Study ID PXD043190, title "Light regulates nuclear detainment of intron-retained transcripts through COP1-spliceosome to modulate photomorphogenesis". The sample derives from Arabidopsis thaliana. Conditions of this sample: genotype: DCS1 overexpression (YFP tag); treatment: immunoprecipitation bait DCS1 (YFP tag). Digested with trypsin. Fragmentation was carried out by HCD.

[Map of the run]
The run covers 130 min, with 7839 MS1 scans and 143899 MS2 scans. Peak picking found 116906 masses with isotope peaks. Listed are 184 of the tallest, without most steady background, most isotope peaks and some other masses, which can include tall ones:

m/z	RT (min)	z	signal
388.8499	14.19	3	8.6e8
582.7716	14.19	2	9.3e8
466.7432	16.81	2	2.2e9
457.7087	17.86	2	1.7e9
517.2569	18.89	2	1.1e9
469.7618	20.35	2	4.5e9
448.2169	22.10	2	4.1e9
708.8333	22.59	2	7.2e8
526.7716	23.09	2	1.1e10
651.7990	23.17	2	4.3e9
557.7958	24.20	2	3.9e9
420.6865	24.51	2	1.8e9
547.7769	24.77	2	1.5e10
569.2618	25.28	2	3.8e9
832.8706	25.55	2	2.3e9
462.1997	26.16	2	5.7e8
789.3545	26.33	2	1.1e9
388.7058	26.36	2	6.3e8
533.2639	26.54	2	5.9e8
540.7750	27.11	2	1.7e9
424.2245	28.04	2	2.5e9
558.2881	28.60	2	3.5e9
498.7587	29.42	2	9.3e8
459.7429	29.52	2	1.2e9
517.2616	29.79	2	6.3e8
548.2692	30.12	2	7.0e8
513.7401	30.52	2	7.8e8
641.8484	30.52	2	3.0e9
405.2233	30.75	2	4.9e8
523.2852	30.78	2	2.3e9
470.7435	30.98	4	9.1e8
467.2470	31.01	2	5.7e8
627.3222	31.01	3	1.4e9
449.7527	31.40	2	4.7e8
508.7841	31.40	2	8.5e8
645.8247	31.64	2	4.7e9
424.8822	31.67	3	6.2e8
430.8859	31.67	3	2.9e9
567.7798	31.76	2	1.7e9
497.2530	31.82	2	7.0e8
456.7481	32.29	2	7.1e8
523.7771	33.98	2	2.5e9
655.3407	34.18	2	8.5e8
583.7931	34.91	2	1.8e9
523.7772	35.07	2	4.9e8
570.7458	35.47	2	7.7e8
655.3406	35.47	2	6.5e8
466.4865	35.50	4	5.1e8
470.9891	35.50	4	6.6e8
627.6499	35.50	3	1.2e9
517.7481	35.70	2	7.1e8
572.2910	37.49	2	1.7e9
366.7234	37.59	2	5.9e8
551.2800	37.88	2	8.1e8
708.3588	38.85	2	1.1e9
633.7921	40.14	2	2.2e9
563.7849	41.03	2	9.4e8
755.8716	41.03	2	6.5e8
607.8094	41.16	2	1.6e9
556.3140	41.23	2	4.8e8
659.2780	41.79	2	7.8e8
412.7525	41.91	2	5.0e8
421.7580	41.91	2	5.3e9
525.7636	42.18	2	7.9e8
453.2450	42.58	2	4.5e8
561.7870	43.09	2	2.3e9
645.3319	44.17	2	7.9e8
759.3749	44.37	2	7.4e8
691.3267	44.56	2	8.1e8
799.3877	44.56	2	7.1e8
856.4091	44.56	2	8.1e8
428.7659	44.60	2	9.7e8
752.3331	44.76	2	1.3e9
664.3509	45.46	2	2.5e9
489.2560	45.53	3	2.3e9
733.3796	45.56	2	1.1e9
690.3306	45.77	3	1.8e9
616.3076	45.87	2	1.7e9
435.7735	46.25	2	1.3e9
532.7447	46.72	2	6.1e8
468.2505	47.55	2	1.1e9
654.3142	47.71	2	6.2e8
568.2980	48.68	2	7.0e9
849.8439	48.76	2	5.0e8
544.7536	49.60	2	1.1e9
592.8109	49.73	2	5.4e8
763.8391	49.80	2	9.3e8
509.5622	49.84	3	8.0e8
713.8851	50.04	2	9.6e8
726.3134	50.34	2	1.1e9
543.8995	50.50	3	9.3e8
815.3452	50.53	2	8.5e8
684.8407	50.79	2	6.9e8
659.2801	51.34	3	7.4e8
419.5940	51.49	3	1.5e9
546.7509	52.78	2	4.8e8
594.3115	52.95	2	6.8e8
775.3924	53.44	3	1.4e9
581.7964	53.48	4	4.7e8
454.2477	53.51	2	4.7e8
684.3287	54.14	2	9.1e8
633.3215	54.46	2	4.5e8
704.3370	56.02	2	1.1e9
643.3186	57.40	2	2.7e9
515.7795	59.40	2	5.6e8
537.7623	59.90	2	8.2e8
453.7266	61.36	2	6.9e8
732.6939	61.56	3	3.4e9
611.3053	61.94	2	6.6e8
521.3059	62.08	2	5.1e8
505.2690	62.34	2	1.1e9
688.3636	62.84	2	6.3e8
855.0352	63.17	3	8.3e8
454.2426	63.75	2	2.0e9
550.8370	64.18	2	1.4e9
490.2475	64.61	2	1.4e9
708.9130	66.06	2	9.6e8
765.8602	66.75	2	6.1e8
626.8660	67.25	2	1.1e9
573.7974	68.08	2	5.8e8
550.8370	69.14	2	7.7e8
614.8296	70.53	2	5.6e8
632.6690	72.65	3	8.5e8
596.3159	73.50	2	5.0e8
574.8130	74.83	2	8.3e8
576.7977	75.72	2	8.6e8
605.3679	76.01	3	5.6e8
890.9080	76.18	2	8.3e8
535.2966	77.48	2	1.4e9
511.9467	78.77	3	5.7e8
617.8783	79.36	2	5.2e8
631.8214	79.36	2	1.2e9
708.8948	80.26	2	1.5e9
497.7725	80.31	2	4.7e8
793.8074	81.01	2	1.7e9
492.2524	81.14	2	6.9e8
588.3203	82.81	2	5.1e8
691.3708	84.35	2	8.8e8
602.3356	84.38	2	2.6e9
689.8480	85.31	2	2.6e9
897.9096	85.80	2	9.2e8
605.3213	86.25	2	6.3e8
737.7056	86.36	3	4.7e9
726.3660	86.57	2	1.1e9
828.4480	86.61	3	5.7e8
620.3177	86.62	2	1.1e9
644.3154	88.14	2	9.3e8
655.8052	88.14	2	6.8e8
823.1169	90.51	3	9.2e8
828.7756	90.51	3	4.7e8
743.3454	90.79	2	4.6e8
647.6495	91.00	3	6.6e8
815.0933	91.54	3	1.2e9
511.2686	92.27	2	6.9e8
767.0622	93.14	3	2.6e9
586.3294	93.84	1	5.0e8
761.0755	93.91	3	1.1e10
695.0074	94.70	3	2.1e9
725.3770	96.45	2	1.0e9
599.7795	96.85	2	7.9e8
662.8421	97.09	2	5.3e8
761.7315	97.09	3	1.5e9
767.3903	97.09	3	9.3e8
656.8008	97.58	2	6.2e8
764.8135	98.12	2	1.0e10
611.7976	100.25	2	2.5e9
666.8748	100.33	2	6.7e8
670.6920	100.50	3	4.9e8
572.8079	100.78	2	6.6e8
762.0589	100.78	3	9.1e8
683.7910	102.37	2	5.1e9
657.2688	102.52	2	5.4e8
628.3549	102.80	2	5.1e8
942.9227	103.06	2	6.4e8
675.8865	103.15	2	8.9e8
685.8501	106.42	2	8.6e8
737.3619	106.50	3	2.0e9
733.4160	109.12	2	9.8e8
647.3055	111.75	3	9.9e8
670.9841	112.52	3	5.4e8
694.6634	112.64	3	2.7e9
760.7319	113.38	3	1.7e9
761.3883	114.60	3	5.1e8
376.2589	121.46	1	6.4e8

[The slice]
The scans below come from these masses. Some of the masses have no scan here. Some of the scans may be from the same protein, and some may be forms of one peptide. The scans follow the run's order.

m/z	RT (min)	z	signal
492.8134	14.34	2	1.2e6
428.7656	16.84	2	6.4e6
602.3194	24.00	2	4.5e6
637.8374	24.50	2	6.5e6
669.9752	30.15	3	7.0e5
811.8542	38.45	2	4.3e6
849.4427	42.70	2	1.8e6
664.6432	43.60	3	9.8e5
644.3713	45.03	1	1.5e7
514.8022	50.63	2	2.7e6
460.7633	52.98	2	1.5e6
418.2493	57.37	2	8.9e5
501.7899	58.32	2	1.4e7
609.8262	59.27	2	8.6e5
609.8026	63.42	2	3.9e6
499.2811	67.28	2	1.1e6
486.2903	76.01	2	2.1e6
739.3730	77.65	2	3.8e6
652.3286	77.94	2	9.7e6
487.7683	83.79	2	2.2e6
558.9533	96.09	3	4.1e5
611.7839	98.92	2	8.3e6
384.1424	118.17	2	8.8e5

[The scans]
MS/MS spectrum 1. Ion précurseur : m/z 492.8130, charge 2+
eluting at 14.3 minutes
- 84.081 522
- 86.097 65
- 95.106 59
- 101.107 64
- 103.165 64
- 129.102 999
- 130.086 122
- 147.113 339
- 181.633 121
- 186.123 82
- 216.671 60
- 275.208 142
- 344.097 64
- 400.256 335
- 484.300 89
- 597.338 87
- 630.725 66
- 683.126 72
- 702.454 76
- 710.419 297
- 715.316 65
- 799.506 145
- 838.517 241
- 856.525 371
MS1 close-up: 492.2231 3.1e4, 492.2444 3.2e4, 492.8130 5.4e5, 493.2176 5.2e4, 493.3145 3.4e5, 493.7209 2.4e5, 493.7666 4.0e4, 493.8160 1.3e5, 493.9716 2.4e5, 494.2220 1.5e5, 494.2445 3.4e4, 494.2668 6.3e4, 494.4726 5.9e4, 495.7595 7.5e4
Candidate: KGPGGVTIKK (99%)
Protein: Profilin-1 (PRF1, Q42449) (or a close relative)
Peak assignments:
ion	m/z
imm K-NH3	84.081
imm L/I	86.097
a1	101.107
y1-H2O	129.102
y1-NH3	130.086
y1	147.113
b2	186.123
y2	275.208
y8++	400.256
parent-NH3++	484.300
b7	597.338
y7	702.454
b8	710.419
y8	799.506
b9	838.517
y9	856.525

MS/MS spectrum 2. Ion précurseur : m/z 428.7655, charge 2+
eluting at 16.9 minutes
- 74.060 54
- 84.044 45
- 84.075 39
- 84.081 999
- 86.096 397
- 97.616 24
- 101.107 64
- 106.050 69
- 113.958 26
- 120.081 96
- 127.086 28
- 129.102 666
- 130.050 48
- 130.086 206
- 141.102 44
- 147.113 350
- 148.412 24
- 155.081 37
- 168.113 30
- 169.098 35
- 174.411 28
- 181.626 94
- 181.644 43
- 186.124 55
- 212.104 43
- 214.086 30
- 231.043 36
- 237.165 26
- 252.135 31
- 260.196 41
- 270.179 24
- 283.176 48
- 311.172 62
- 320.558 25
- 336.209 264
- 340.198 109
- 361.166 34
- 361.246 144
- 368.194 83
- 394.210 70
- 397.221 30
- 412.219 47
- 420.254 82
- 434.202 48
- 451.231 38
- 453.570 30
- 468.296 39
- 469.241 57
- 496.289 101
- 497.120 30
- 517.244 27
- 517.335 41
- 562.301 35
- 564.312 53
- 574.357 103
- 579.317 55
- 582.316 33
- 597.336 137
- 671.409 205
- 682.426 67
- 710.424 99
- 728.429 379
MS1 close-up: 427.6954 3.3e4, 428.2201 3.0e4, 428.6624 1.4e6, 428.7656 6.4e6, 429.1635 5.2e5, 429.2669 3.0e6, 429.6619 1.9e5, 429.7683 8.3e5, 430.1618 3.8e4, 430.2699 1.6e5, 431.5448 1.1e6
Compared with scan 1, the neutral mass is about 128.10 Da lighter. The peaks in common include that scan's b2, b7, b8 and y1. Moved by the same mass, divided by the ion's charge: that scan's y7 to 574.357 (y6 here), y8 to 671.409 (y7 here), y8++ to 336.209 (y7++ here), y9 to 728.429 (y8 here).
Candidate: KGPGGVTIK (99%)
Protein: Profilin-1 (PRF1, Q42449) (or a close relative)
Peak assignments:
ion	m/z
imm T	74.060
imm K-NH3	84.081
imm L/I	86.096
a1	101.107
int GP-CO	127.086
y1-H2O	129.102
y1-NH3	130.086
y1	147.113
int GP	155.081
b2-H2O	168.113
b2-NH3	169.098
b2	186.124
int GPG	212.104
y2	260.196
b3	283.176
int PGGV	311.172
y7++	336.209
b4	340.198
y3	361.246
b5	397.221
int PGGVT	412.219
parent-NH3++	420.254
a6	468.296
b6	496.289
y5	517.335
y6	574.357
b7	597.336
y7	671.409
a8	682.426
b8	710.424
y8	728.429

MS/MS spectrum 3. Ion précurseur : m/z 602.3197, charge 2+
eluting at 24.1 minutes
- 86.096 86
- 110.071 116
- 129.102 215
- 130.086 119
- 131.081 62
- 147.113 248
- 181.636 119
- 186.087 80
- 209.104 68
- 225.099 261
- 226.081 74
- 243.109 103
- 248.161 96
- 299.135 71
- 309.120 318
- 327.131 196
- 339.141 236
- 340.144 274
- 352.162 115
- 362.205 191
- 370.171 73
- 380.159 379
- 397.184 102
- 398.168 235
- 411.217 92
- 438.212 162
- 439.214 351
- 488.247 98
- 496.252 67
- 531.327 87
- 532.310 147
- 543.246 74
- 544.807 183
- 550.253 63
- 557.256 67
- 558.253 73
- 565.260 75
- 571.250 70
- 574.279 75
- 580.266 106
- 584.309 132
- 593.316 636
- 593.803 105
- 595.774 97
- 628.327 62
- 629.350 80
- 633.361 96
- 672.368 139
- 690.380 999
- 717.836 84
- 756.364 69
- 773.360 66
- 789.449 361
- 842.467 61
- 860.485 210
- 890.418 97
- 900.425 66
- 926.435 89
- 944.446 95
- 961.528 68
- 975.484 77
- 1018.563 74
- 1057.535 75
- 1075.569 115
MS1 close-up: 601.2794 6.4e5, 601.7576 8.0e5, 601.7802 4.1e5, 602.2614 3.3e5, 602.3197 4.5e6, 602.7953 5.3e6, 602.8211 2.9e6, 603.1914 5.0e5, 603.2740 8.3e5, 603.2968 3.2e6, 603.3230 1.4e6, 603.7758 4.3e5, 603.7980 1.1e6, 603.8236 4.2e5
Candidate: QGGTAVGTGLNTK (99%)
Protein: Fumarate hydratase 1, mitochondrial (FUM1, P93033) (or a close relative)
Peak assignments:
ion	m/z
imm L/I	86.096
y1-H2O	129.102
y1-NH3	130.086
y1	147.113
b2	186.087
b3-H2O	225.099
b3-NH3	226.081
b3	243.109
y2	248.161
b4-NH3	327.131
y3	362.205
b5-H2O	397.184
b5-NH3	398.168
b6-H2O	496.252
y5	532.310
parent-H2O++	593.316
parent-NH3++	593.803
y6	633.361
y7-H2O	672.368
y7	690.380
y8	789.449
y9-H2O	842.467
y9	860.485
y10	961.528
y11	1018.563
b12	1057.535
y12	1075.569

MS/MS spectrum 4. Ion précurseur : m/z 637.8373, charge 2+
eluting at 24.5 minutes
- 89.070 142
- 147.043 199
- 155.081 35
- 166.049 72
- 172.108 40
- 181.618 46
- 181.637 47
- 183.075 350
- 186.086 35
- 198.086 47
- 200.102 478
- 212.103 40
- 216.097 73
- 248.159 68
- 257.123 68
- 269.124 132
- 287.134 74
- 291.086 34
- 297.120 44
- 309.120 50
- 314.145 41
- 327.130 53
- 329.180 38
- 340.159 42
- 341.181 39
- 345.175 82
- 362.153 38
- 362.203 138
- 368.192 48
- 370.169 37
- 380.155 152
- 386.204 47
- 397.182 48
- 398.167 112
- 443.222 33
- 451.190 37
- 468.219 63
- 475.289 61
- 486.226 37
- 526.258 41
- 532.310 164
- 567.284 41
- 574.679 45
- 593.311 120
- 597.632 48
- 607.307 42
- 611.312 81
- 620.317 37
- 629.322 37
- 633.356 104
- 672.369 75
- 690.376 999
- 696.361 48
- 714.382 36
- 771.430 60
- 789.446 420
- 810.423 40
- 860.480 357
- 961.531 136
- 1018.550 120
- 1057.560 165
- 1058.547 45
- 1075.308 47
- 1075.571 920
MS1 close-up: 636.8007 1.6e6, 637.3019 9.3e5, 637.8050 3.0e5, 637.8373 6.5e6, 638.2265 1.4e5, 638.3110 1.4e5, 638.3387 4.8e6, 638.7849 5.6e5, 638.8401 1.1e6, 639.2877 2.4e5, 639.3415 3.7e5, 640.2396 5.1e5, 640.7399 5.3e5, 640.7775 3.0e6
Compared with scan 3, the neutral mass is about 71.04 Da heavier. Shared peaks include that scan's y5, y6, y7, y8, y9, y10, y11 and y12. Shifted by that mass: that scan's b2 to 257.123 (b3 here), b3 to 314.145 (b4 here).
Candidate: AQGGTAVGTGLNTK (99%)
Protein: Fumarate hydratase 1, mitochondrial (FUM1, P93033) (or a close relative)
Peak assignments:
ion	m/z
a2	172.108
b2-NH3	183.075
int QG	186.086
int NT-H2O	198.086
b2	200.102
int NT	216.097
y2	248.159
b3	257.123
int GGTA	287.134
b4-NH3	297.120
b4	314.145
int LNT	329.180
y3-NH3	345.175
y3	362.203
int TGLN	386.204
b5-H2O	397.182
b5-NH3	398.167
b6-H2O	468.219
y4	475.289
b6	486.226
y5	532.310
b7-H2O	567.284
y13-H2O++	593.311
parent-NH3++	629.322
y6	633.356
y7-H2O	672.369
y7	690.376
y8-H2O	771.430
y8	789.446
y9	860.480
y10	961.531
y11	1018.550
y12-H2O	1057.560
y12-NH3	1058.547
y12	1075.571

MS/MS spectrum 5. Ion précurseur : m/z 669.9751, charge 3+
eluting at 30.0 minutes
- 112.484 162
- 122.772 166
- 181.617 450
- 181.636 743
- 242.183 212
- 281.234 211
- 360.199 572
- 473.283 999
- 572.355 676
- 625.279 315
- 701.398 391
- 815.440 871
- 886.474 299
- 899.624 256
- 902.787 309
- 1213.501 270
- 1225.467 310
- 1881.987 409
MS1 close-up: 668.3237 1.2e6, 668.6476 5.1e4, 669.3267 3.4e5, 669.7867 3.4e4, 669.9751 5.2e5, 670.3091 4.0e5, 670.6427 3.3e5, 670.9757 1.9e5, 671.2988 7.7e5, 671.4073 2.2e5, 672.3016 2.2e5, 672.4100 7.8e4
Candidate: QTGSGTQSNM[+15.9949]NANEVIANR (90%)
Protein: Fumarate hydratase 1, mitochondrial (FUM1, P93033) (or a close relative)
Peak assignments:
ion	m/z
y3	360.199
y4	473.283
y5	572.355
y6	701.398
y7	815.440
y8	886.474

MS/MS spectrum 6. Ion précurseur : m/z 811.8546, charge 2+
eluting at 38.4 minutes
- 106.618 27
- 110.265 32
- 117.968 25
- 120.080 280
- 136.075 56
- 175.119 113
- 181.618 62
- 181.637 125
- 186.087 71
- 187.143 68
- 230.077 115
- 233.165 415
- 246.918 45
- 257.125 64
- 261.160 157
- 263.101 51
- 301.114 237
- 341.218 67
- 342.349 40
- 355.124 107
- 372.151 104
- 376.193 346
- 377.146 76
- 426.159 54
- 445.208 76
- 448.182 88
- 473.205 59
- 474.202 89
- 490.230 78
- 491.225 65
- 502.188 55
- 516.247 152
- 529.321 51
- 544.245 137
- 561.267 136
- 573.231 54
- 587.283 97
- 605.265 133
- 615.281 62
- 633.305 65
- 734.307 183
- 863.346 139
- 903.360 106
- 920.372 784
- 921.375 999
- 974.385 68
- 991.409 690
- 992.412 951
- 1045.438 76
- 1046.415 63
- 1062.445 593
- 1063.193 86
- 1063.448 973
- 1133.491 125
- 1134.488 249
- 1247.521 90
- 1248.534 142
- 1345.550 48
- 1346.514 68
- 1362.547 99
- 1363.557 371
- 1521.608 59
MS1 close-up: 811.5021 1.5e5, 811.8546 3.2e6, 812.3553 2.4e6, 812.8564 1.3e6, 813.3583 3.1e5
Candidate: LFDNAAAGEENDSNR (99%)
Protein: Cysteine-rich receptor-like protein kinase 25 (CRK25, Q9M0X5)
Peak assignments:
ion	m/z
imm F	120.080
y1	175.119
int NA	186.087
int DN	230.077
a2	233.165
int NAA	257.125
b2	261.160
int FD	263.101
int DNA	301.114
int DNAA	372.151
b3	376.193
int FDN	377.146
int FDNA	448.182
b4-NH3	473.205
b4	490.230
y4	491.225
b5-NH3	544.245
b5	561.267
y5	605.265
b6-NH3	615.281
y6	734.307
y7	863.346
y8	920.372
y9-NH3	974.385
y9	991.409
y10	1062.445
y11	1133.491
b12	1247.521
y13	1362.547

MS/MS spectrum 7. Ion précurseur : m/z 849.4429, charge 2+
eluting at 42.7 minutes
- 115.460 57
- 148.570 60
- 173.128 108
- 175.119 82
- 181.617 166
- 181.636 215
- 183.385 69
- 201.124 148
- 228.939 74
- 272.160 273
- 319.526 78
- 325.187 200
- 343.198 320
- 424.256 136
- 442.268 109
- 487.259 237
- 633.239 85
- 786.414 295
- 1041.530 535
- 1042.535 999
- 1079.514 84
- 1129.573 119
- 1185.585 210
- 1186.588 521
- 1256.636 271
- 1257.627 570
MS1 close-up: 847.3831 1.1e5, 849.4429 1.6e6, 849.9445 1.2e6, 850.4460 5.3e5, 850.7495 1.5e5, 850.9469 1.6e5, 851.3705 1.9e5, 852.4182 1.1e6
Candidate: TVAAVAGSPGTPTTPGSAR (99%)
Protein: Dormancy-associated protein homolog 1 (DRMH1, P93017)
Peak assignments:
ion	m/z
a2	173.128
y1	175.119
b2	201.124
b3	272.160
b4-H2O	325.187
b4	343.198
b5-H2O	424.256
b5	442.268
y5	487.259
y8	786.414
y11	1041.530
y13	1185.585
y14	1256.636

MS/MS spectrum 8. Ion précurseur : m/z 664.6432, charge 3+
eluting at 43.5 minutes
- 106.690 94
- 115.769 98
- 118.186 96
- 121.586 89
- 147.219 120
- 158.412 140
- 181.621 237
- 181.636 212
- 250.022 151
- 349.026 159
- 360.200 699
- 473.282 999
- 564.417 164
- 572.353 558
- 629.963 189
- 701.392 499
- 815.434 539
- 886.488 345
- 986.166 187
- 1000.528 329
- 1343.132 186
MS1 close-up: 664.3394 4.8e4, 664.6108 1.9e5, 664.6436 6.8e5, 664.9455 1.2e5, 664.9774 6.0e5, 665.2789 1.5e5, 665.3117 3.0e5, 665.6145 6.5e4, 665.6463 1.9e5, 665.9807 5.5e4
Against scan 5, the neutral mass is about 16.00 Da lighter. Shared peaks include scan 5's y3, y4, y5, y6, y7 and y8.
Candidate: QTGSGTQSNMNANEVIANR (90%)
Protein: Fumarate hydratase 1, mitochondrial (FUM1, P93033) (or a close relative)
Peak assignments:
ion	m/z
y3	360.200
y4	473.282
y5	572.353
y6	701.392
y7	815.434
y8	886.488
y9	1000.528

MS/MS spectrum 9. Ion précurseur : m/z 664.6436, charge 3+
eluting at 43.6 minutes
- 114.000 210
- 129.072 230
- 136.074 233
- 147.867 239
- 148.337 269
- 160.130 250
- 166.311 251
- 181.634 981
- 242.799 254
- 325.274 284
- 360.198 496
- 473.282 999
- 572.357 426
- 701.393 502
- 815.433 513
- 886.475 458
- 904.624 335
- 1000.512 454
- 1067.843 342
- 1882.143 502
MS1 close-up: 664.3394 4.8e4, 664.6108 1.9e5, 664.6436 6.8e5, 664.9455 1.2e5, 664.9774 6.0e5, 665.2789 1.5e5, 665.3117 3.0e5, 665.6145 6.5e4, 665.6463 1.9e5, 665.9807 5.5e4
Same precursor as scan 8 and at about the same time. Recurring here: scan 8's y3, y4, y5, y6, y7, y8 and y9.
Candidate: QTGSGTQSNMNANEVIANR (90%)
Protein: Fumarate hydratase 1, mitochondrial (FUM1, P93033) (or a close relative)
Peak assignments:
ion	m/z
y3	360.198
y4	473.282
y5	572.357
y6	701.393
y7	815.433
y8	886.475
y9	1000.512

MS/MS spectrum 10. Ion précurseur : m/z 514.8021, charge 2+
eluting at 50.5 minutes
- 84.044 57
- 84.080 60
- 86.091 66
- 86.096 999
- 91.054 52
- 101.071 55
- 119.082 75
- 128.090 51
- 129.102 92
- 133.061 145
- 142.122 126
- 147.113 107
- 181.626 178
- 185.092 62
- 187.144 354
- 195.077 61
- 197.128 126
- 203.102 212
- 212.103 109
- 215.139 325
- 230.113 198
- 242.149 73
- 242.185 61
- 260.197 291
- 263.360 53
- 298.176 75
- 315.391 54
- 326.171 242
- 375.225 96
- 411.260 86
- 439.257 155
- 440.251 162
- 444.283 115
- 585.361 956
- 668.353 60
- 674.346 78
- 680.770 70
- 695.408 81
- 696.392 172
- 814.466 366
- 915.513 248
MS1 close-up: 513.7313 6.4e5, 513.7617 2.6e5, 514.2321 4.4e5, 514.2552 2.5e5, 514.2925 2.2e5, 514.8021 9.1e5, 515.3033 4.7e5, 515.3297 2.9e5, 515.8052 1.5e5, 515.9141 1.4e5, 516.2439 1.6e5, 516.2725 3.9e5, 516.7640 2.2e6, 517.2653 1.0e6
Candidate: ITTQPLDIK (99%)
Protein: Dormancy-associated protein homolog 1 (DRMH1, P93017)
Peak assignments:
ion	m/z
imm Q-NH3	84.044
imm K-NH3	84.080
imm L/I	86.096
imm Q	101.071
y1-H2O	129.102
y1	147.113
int TT-H2O	185.092
a2	187.144
b2-H2O	197.128
int TT	203.102
int TQ-H2O	212.103
b2	215.139
int TQ	230.113
y2-H2O	242.185
y2	260.197
b3-H2O	298.176
int PLD	326.171
y3	375.225
int PLDI	439.257
int TQPL	440.251
y5	585.361
y6-H2O	695.408
y6-NH3	696.392
y7	814.466
y8	915.513

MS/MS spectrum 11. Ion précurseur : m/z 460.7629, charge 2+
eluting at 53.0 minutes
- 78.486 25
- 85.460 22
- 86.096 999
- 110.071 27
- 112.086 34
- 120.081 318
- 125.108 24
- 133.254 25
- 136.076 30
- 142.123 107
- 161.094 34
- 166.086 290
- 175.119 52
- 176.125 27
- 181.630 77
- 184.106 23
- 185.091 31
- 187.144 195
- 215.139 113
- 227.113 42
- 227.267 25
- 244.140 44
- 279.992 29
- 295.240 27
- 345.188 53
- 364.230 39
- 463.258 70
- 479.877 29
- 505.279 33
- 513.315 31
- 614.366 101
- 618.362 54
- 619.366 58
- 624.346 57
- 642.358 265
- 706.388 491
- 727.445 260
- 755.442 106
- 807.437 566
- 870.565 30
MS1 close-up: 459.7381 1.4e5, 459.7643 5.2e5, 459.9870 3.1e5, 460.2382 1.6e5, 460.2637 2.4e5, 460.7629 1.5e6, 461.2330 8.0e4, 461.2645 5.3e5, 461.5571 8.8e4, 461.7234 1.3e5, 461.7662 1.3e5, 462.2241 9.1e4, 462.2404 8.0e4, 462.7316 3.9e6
Candidate: ITSRPSIF (99%)
Protein: Cytochrome P450 (At1g64950, A0A5S9WSE9)
Peak assignments:
ion	m/z
imm L/I	86.096
imm R-NH3	112.086
imm F	120.081
y1	166.086
int PS	185.091
a2	187.144
b2	215.139
int SR	244.140
y6-NH3++	345.188
y4	463.258
a6	614.366
b6-H2O	624.346
b6	642.358
y6	706.388
a7	727.445
b7	755.442
y7	807.437

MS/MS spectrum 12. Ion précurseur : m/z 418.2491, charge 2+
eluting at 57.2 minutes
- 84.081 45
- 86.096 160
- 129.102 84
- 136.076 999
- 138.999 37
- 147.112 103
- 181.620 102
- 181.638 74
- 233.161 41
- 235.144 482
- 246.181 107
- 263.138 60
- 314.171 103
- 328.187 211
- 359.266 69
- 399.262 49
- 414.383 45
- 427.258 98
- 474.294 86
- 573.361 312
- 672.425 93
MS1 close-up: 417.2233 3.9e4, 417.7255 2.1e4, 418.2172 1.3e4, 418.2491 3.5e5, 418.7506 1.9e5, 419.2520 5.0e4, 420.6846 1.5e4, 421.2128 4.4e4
Candidate: YVVDLVK (99%)
Protein: UDP-glucose:glycoprotein glucosyltransferase (UGGT, Q0WL80)
Peak assignments:
ion	m/z
imm K-NH3	84.081
imm L/I	86.096
y1-H2O	129.102
imm Y	136.076
y1	147.112
a2	235.144
y2	246.181
b2	263.138
int VVD	314.171
int VDL	328.187
y3	359.266
int VVDL	427.258
y4	474.294
y5	573.361
y6	672.425

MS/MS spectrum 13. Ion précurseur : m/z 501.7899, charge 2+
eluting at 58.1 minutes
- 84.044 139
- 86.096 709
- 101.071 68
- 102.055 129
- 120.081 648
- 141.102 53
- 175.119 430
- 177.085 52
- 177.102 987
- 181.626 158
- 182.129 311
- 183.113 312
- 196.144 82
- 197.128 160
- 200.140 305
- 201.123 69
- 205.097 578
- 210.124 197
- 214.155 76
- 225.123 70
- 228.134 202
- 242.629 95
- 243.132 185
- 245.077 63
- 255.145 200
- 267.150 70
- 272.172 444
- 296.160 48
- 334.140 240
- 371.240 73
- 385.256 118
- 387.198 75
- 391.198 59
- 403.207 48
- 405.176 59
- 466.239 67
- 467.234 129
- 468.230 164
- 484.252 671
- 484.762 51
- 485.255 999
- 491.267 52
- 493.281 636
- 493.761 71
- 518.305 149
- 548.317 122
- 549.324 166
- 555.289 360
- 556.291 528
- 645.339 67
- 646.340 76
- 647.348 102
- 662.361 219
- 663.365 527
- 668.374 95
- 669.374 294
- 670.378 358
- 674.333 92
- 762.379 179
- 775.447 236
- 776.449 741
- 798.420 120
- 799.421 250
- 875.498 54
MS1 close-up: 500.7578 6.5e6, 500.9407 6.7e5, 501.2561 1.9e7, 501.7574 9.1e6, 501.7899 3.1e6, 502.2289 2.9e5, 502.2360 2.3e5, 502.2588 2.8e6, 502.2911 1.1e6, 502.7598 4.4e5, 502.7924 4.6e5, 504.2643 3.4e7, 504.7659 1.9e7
Candidate: QVINYLPR (95%)
Protein: Cysteine-rich receptor-like protein kinase 25 (CRK25, Q9M0X5)
Peak assignments:
ion	m/z
imm Q-NH3	84.044
imm L/I	86.096
a1	101.071
y1	175.119
a2	200.140
b2-H2O	210.124
b2	228.134
y2-NH3	255.145
y2	272.172
y3	385.256
int INY	391.198
parent-NH3++	493.281
y4	548.317
y5-NH3	645.339
y5	662.361
y6	775.447

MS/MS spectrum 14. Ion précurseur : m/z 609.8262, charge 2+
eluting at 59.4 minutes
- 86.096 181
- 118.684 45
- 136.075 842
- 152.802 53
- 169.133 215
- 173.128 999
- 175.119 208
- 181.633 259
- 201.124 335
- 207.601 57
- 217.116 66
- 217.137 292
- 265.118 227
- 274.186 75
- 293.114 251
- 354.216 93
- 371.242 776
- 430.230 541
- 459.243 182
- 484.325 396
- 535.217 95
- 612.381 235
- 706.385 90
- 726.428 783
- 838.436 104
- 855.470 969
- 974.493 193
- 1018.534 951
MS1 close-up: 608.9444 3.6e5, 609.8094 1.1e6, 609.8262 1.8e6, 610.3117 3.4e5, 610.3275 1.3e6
Candidate: SLYENQLPVR (99%)
Protein: UDP-glucose:glycoprotein glucosyltransferase (UGGT, Q0WL80)
Peak assignments:
ion	m/z
imm L/I	86.096
imm Y	136.075
a2	173.128
y1	175.119
b2	201.124
int YE-CO	265.118
y2	274.186
int YE	293.114
y3-NH3	354.216
y3	371.242
y4	484.325
int YENQ	535.217
y5	612.381
y6	726.428
y7-NH3	838.436
y7	855.470
y8	1018.534

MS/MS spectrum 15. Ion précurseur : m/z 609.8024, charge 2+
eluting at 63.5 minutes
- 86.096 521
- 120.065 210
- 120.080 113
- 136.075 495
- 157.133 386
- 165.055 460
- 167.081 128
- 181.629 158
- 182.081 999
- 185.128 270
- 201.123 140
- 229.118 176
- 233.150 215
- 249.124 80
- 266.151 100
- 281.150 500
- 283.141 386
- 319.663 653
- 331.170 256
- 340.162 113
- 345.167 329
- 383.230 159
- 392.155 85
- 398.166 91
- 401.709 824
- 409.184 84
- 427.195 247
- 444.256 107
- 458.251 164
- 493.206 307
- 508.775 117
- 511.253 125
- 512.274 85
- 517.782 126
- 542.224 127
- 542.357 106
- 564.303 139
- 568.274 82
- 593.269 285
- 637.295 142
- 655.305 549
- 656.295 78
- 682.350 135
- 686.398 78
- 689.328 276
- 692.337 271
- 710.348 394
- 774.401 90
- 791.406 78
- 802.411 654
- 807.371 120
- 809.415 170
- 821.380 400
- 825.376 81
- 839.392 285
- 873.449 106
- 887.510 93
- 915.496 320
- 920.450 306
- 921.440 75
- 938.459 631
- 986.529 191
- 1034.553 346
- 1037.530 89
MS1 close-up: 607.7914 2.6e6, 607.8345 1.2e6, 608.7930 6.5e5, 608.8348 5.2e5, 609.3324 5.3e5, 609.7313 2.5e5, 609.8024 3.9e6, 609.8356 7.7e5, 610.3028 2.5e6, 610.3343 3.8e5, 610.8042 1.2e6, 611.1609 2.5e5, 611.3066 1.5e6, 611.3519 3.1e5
Candidate: IDPGQGSPSVVY (99%)
Protein: Transmembrane 9 superfamily member 9 (TMN9, Q9C5N2)
Peak assignments:
ion	m/z
imm L/I	86.096
imm Y	136.075
y1	182.081
a2	201.123
b2	229.118
y2	281.150
int PGQ	283.141
int PGQG	340.162
int PSVV	383.230
int DPGQ	398.166
int PGQGS	427.195
b5	511.253
y5	564.303
b6	568.274
b7-H2O	637.295
b7	655.305
b9-H2O	821.380
b9	839.392
b10-H2O	920.450
b10-NH3	921.440
b10	938.459
b11	1037.530

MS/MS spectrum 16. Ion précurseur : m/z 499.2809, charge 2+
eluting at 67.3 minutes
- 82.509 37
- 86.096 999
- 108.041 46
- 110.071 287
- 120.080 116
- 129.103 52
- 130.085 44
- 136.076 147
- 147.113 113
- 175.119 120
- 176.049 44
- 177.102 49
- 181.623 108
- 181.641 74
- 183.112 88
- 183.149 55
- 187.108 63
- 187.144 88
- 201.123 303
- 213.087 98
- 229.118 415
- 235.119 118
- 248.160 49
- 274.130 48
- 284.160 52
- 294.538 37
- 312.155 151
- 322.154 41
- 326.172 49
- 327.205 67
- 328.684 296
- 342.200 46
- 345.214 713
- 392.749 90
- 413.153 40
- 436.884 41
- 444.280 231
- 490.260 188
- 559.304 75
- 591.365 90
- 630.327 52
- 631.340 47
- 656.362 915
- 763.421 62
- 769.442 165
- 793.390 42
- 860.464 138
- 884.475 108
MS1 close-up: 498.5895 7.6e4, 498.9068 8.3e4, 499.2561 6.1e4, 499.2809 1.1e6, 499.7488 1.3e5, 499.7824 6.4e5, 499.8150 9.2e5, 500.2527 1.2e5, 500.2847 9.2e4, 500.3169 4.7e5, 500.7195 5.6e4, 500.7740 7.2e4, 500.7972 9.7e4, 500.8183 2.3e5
Candidate: LDLPDVPTK (99%)
Protein: Vacuolar protein sorting-associated protein 20 homolog 1 (VPS20.1, Q8GXN6)
Peak assignments:
ion	m/z
imm L/I	86.096
y1-H2O	129.103
y1-NH3	130.085
y1	147.113
a2	201.123
int PD	213.087
b2	229.118
y2	248.160
int PDV	312.155
int DLP	326.172
y3-H2O	327.205
y6++	328.684
b3	342.200
y3	345.214
y4	444.280
y5	559.304
y6	656.362
y7	769.442
y8	884.475

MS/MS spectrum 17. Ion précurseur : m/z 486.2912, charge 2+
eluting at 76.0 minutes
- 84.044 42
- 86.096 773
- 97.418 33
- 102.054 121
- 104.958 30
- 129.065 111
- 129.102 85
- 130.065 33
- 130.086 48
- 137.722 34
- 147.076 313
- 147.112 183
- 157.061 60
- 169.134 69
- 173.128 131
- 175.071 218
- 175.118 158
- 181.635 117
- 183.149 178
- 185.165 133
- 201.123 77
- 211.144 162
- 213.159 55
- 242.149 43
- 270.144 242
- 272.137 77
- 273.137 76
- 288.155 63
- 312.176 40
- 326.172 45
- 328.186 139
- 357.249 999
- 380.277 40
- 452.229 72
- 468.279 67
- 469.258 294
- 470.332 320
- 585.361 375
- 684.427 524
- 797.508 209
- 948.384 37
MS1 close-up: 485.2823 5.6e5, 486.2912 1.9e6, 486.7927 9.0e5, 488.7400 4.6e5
Candidate: SSLVDIPLK (99%)
Protein: UDP-glucose:glycoprotein glucosyltransferase (UGGT, Q0WL80)
Peak assignments:
ion	m/z
imm L/I	86.096
y1-H2O	129.102
y1-NH3	130.086
a2	147.076
y1	147.112
b2-H2O	157.061
int SL-CO	173.128
b2	175.071
int IP-CO	183.149
int LV-CO	185.165
int SL	201.123
int IP	211.144
int LV	213.159
b3-H2O	270.144
b3	288.155
int DIP	326.172
int LVD	328.186
y3	357.249
y4	470.332
y5	585.361
y6	684.427
y7	797.508

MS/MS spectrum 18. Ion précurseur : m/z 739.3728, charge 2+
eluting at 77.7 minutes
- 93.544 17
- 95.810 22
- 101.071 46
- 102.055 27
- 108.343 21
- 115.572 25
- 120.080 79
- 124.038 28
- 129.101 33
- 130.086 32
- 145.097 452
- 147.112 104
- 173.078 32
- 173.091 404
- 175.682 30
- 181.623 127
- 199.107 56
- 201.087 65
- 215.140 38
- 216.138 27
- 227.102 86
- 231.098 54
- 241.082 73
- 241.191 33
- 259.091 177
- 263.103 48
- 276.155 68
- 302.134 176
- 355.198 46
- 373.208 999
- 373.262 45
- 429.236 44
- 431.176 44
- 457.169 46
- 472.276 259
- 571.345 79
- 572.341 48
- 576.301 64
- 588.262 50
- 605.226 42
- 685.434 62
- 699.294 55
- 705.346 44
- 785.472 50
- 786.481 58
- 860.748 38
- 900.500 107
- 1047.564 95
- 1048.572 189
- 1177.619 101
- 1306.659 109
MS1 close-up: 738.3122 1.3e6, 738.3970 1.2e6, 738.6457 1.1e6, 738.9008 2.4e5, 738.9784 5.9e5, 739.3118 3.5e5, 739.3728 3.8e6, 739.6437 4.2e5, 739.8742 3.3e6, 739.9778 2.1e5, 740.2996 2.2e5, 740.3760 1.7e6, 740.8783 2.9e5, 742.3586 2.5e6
Candidate: TAEEFDTLVVPEK (99%)
Protein: Fumarate hydratase 1, mitochondrial (FUM1, P93033)
Peak assignments:
ion	m/z
imm E	102.055
imm F	120.080
y1-H2O	129.101
y1-NH3	130.086
a2	145.097
y1	147.112
b2	173.091
int PE-CO	199.107
int AE	201.087
int TL	215.140
int PE	227.102
int EE-CO	231.098
int EE-H2O	241.082
int EE	259.091
int FD	263.103
y2	276.155
b3	302.134
y3-H2O	355.198
y3	373.208
int DTLV	429.236
b4	431.176
y4	472.276
y5	571.345
y7	785.472
y8	900.500
y9	1047.564

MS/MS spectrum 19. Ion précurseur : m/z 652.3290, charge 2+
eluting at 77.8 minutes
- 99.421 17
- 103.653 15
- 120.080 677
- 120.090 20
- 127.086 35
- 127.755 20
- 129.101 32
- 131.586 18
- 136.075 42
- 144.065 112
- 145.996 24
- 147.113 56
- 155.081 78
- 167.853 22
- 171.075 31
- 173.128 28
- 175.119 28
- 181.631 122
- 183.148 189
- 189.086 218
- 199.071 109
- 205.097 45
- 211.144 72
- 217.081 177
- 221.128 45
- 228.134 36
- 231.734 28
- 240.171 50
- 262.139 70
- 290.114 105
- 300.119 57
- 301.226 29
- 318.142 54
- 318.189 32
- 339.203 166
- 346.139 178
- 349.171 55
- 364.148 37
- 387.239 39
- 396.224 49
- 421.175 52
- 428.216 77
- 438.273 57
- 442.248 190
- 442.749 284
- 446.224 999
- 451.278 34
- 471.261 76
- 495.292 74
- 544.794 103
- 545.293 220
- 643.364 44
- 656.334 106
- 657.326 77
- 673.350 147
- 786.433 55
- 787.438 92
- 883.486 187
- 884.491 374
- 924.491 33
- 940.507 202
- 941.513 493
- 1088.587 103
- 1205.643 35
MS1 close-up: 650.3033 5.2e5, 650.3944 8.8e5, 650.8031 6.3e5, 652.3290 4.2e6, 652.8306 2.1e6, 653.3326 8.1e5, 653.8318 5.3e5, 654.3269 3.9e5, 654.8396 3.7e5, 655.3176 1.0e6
Candidate: DTFGPIQVPSDK (99%)
Protein: Fumarate hydratase 1, mitochondrial (FUM1, P93033) (or a close relative)
Peak assignments:
ion	m/z
imm F	120.080
int GP-CO	127.086
y1-H2O	129.101
y1	147.113
int GP	155.081
int PI-CO	183.148
a2	189.086
b2-H2O	199.071
int FG	205.097
int PI	211.144
b2	217.081
int QV	228.134
y2	262.139
int PSD	300.119
int PIQ	339.203
b3-H2O	346.139
y3	349.171
b3	364.148
int GPIQ	396.224
b4	421.175
y4-H2O	428.216
int PIQV	438.273
y8++	442.248
y4	446.224
y5	545.293
y6	673.350
y7	786.433
y8	883.486
y9	940.507

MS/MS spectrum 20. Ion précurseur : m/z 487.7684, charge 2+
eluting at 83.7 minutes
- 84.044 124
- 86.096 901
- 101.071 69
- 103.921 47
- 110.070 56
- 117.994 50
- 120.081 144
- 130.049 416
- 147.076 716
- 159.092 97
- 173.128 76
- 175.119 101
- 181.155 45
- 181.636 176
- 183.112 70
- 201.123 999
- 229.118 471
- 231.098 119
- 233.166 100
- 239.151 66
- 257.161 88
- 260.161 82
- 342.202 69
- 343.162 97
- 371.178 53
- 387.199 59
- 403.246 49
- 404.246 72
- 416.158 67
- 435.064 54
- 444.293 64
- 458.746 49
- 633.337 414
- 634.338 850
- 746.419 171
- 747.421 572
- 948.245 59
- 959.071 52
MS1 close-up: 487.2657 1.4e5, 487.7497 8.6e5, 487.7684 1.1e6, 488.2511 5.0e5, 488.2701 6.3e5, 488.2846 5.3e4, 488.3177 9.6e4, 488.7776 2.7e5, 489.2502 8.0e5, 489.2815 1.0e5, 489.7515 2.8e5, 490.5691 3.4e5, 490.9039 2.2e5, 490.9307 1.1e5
Candidate: unknown

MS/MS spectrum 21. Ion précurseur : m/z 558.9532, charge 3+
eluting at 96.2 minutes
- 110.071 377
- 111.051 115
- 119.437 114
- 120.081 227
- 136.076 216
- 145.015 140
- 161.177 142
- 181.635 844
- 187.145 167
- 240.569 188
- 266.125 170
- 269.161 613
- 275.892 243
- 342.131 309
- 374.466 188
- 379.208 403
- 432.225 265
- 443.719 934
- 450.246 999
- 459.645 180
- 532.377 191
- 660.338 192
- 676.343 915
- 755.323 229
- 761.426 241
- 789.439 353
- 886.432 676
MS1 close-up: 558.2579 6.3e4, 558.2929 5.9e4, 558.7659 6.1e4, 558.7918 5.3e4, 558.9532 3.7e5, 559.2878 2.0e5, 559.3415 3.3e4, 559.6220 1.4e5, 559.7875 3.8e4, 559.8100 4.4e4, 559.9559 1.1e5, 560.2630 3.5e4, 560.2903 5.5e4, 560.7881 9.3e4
Candidate: AHGLAPEIPEDLYHL (99%)
Protein: Small ribosomal subunit protein uS15z (RPS13A, P59223) (or a close relative)
Peak assignments:
ion	m/z
imm H	110.071
imm Y	136.076
b3	266.125
y2	269.161
int PED	342.131
b4	379.208
y3	432.225
y7++	443.719
b5	450.246
y5	660.338
b7	676.343
y7	886.432

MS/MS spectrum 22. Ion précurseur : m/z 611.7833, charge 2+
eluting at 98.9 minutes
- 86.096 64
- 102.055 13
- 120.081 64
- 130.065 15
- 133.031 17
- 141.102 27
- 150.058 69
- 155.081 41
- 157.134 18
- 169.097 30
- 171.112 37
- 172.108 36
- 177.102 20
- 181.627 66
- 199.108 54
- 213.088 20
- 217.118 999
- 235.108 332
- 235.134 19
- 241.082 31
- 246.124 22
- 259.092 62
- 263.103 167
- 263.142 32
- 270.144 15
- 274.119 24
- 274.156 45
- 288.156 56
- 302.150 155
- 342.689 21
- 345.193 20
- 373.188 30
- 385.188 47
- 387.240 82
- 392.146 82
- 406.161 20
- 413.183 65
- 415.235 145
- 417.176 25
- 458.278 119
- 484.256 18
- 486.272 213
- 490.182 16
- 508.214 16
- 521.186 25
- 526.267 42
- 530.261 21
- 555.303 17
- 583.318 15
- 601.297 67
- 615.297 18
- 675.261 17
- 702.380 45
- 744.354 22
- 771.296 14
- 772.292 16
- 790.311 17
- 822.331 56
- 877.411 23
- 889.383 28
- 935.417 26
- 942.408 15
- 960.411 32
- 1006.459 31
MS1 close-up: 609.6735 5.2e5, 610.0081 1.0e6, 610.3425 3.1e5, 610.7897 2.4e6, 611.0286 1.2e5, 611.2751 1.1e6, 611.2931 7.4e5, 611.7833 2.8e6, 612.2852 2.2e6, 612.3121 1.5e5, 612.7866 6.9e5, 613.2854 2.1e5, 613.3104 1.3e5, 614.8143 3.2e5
Candidate: DFEEPGFLAPT (99%)
Protein: Profilin-1 (PRF1, Q42449)
Peak assignments:
ion	m/z
imm L/I	86.096
y1-H2O	102.055
imm F	120.081
int AP-CO	141.102
int PG	155.081
int AP	169.097
y2-H2O	199.108
y2	217.118
a2	235.108
int EE-H2O	241.082
int EE	259.092
b2	263.103
y3-H2O	270.144
y3	288.156
int PGF	302.150
b3	392.146
int FEE	406.161
int PGFL	415.235
int PGFLA	486.272
b4	521.186
b6	675.261
y7	702.380
b7	822.331
b8	935.417
b9	1006.459

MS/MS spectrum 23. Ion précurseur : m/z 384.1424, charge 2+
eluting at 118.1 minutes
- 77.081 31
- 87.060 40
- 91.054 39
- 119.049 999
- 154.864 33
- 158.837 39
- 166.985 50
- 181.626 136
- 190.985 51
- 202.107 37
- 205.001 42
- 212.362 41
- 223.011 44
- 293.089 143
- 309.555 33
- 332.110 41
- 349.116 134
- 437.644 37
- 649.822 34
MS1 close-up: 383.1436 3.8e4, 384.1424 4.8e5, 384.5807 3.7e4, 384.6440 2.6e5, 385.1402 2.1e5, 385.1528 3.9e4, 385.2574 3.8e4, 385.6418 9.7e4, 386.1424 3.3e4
Candidate: unidentified

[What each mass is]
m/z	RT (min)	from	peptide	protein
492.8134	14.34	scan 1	KGPGGVTIKK	PRF1 (or a close relative)
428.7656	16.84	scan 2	KGPGGVTIK	PRF1 (or a close relative)
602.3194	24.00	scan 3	QGGTAVGTGLNTK	FUM1 (or a close relative)
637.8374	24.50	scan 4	AQGGTAVGTGLNTK	FUM1 (or a close relative)
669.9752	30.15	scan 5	QTGSGTQSNM[+15.9949]NANEVIANR	FUM1 (or a close relative)
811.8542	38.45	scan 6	LFDNAAAGEENDSNR	CRK25
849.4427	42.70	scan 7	TVAAVAGSPGTPTTPGSAR	DRMH1
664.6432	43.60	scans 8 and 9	QTGSGTQSNMNANEVIANR	FUM1 (or a close relative)
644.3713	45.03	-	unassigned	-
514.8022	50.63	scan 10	ITTQPLDIK	DRMH1
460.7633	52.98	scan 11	ITSRPSIF	Cytochrome P450 (A0A5S9WSE9)
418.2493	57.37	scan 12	YVVDLVK	UGGT
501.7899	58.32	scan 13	QVINYLPR	CRK25
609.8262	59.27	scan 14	SLYENQLPVR	UGGT
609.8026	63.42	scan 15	IDPGQGSPSVVY	TMN9
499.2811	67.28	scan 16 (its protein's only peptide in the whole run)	LDLPDVPTK	VPS20.1 (rests on one peptide)
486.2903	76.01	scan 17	SSLVDIPLK	UGGT
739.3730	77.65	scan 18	TAEEFDTLVVPEK	FUM1
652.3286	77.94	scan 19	DTFGPIQVPSDK	FUM1 (or a close relative)
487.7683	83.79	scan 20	unassigned	-
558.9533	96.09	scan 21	AHGLAPEIPEDLYHL	RPS13A (or a close relative)
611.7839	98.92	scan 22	DFEEPGFLAPT	PRF1
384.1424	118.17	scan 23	unassigned	-

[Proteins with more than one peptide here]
- Scans 1, 2 and 22: 3 peptides of Profilin-1 (PRF1, Q42449). These scans cover residues 53-63 and 87-96 of its 131 residues. 2 of the peptides could also come from a close relative.
- Scans 3, 4, 5, 8, 9, 18 and 19: 5 peptides of Fumarate hydratase 1, mitochondrial (FUM1, P93033). These scans cover residues 37-48, 124-142, 254-267 and 474-486 of its 492 residues. 4 of the peptides could also come from a close relative.
- Scans 6 and 13: 2 peptides of Cysteine-rich receptor-like protein kinase 25 (CRK25, Q9M0X5). These scans cover residues 67-81 and 216-223 of its 675 residues.
- Scans 7 and 10: 2 peptides of Dormancy-associated protein homolog 1 (DRMH1, P93017). These scans cover residues 22-30 and 40-58 of its 108 residues.
- Scans 12, 14 and 17: 3 peptides of UDP-glucose:glycoprotein glucosyltransferase (UGGT, Q0WL80). These scans cover residues 520-529, 1052-1060 and 1463-1469 of its 1613 residues.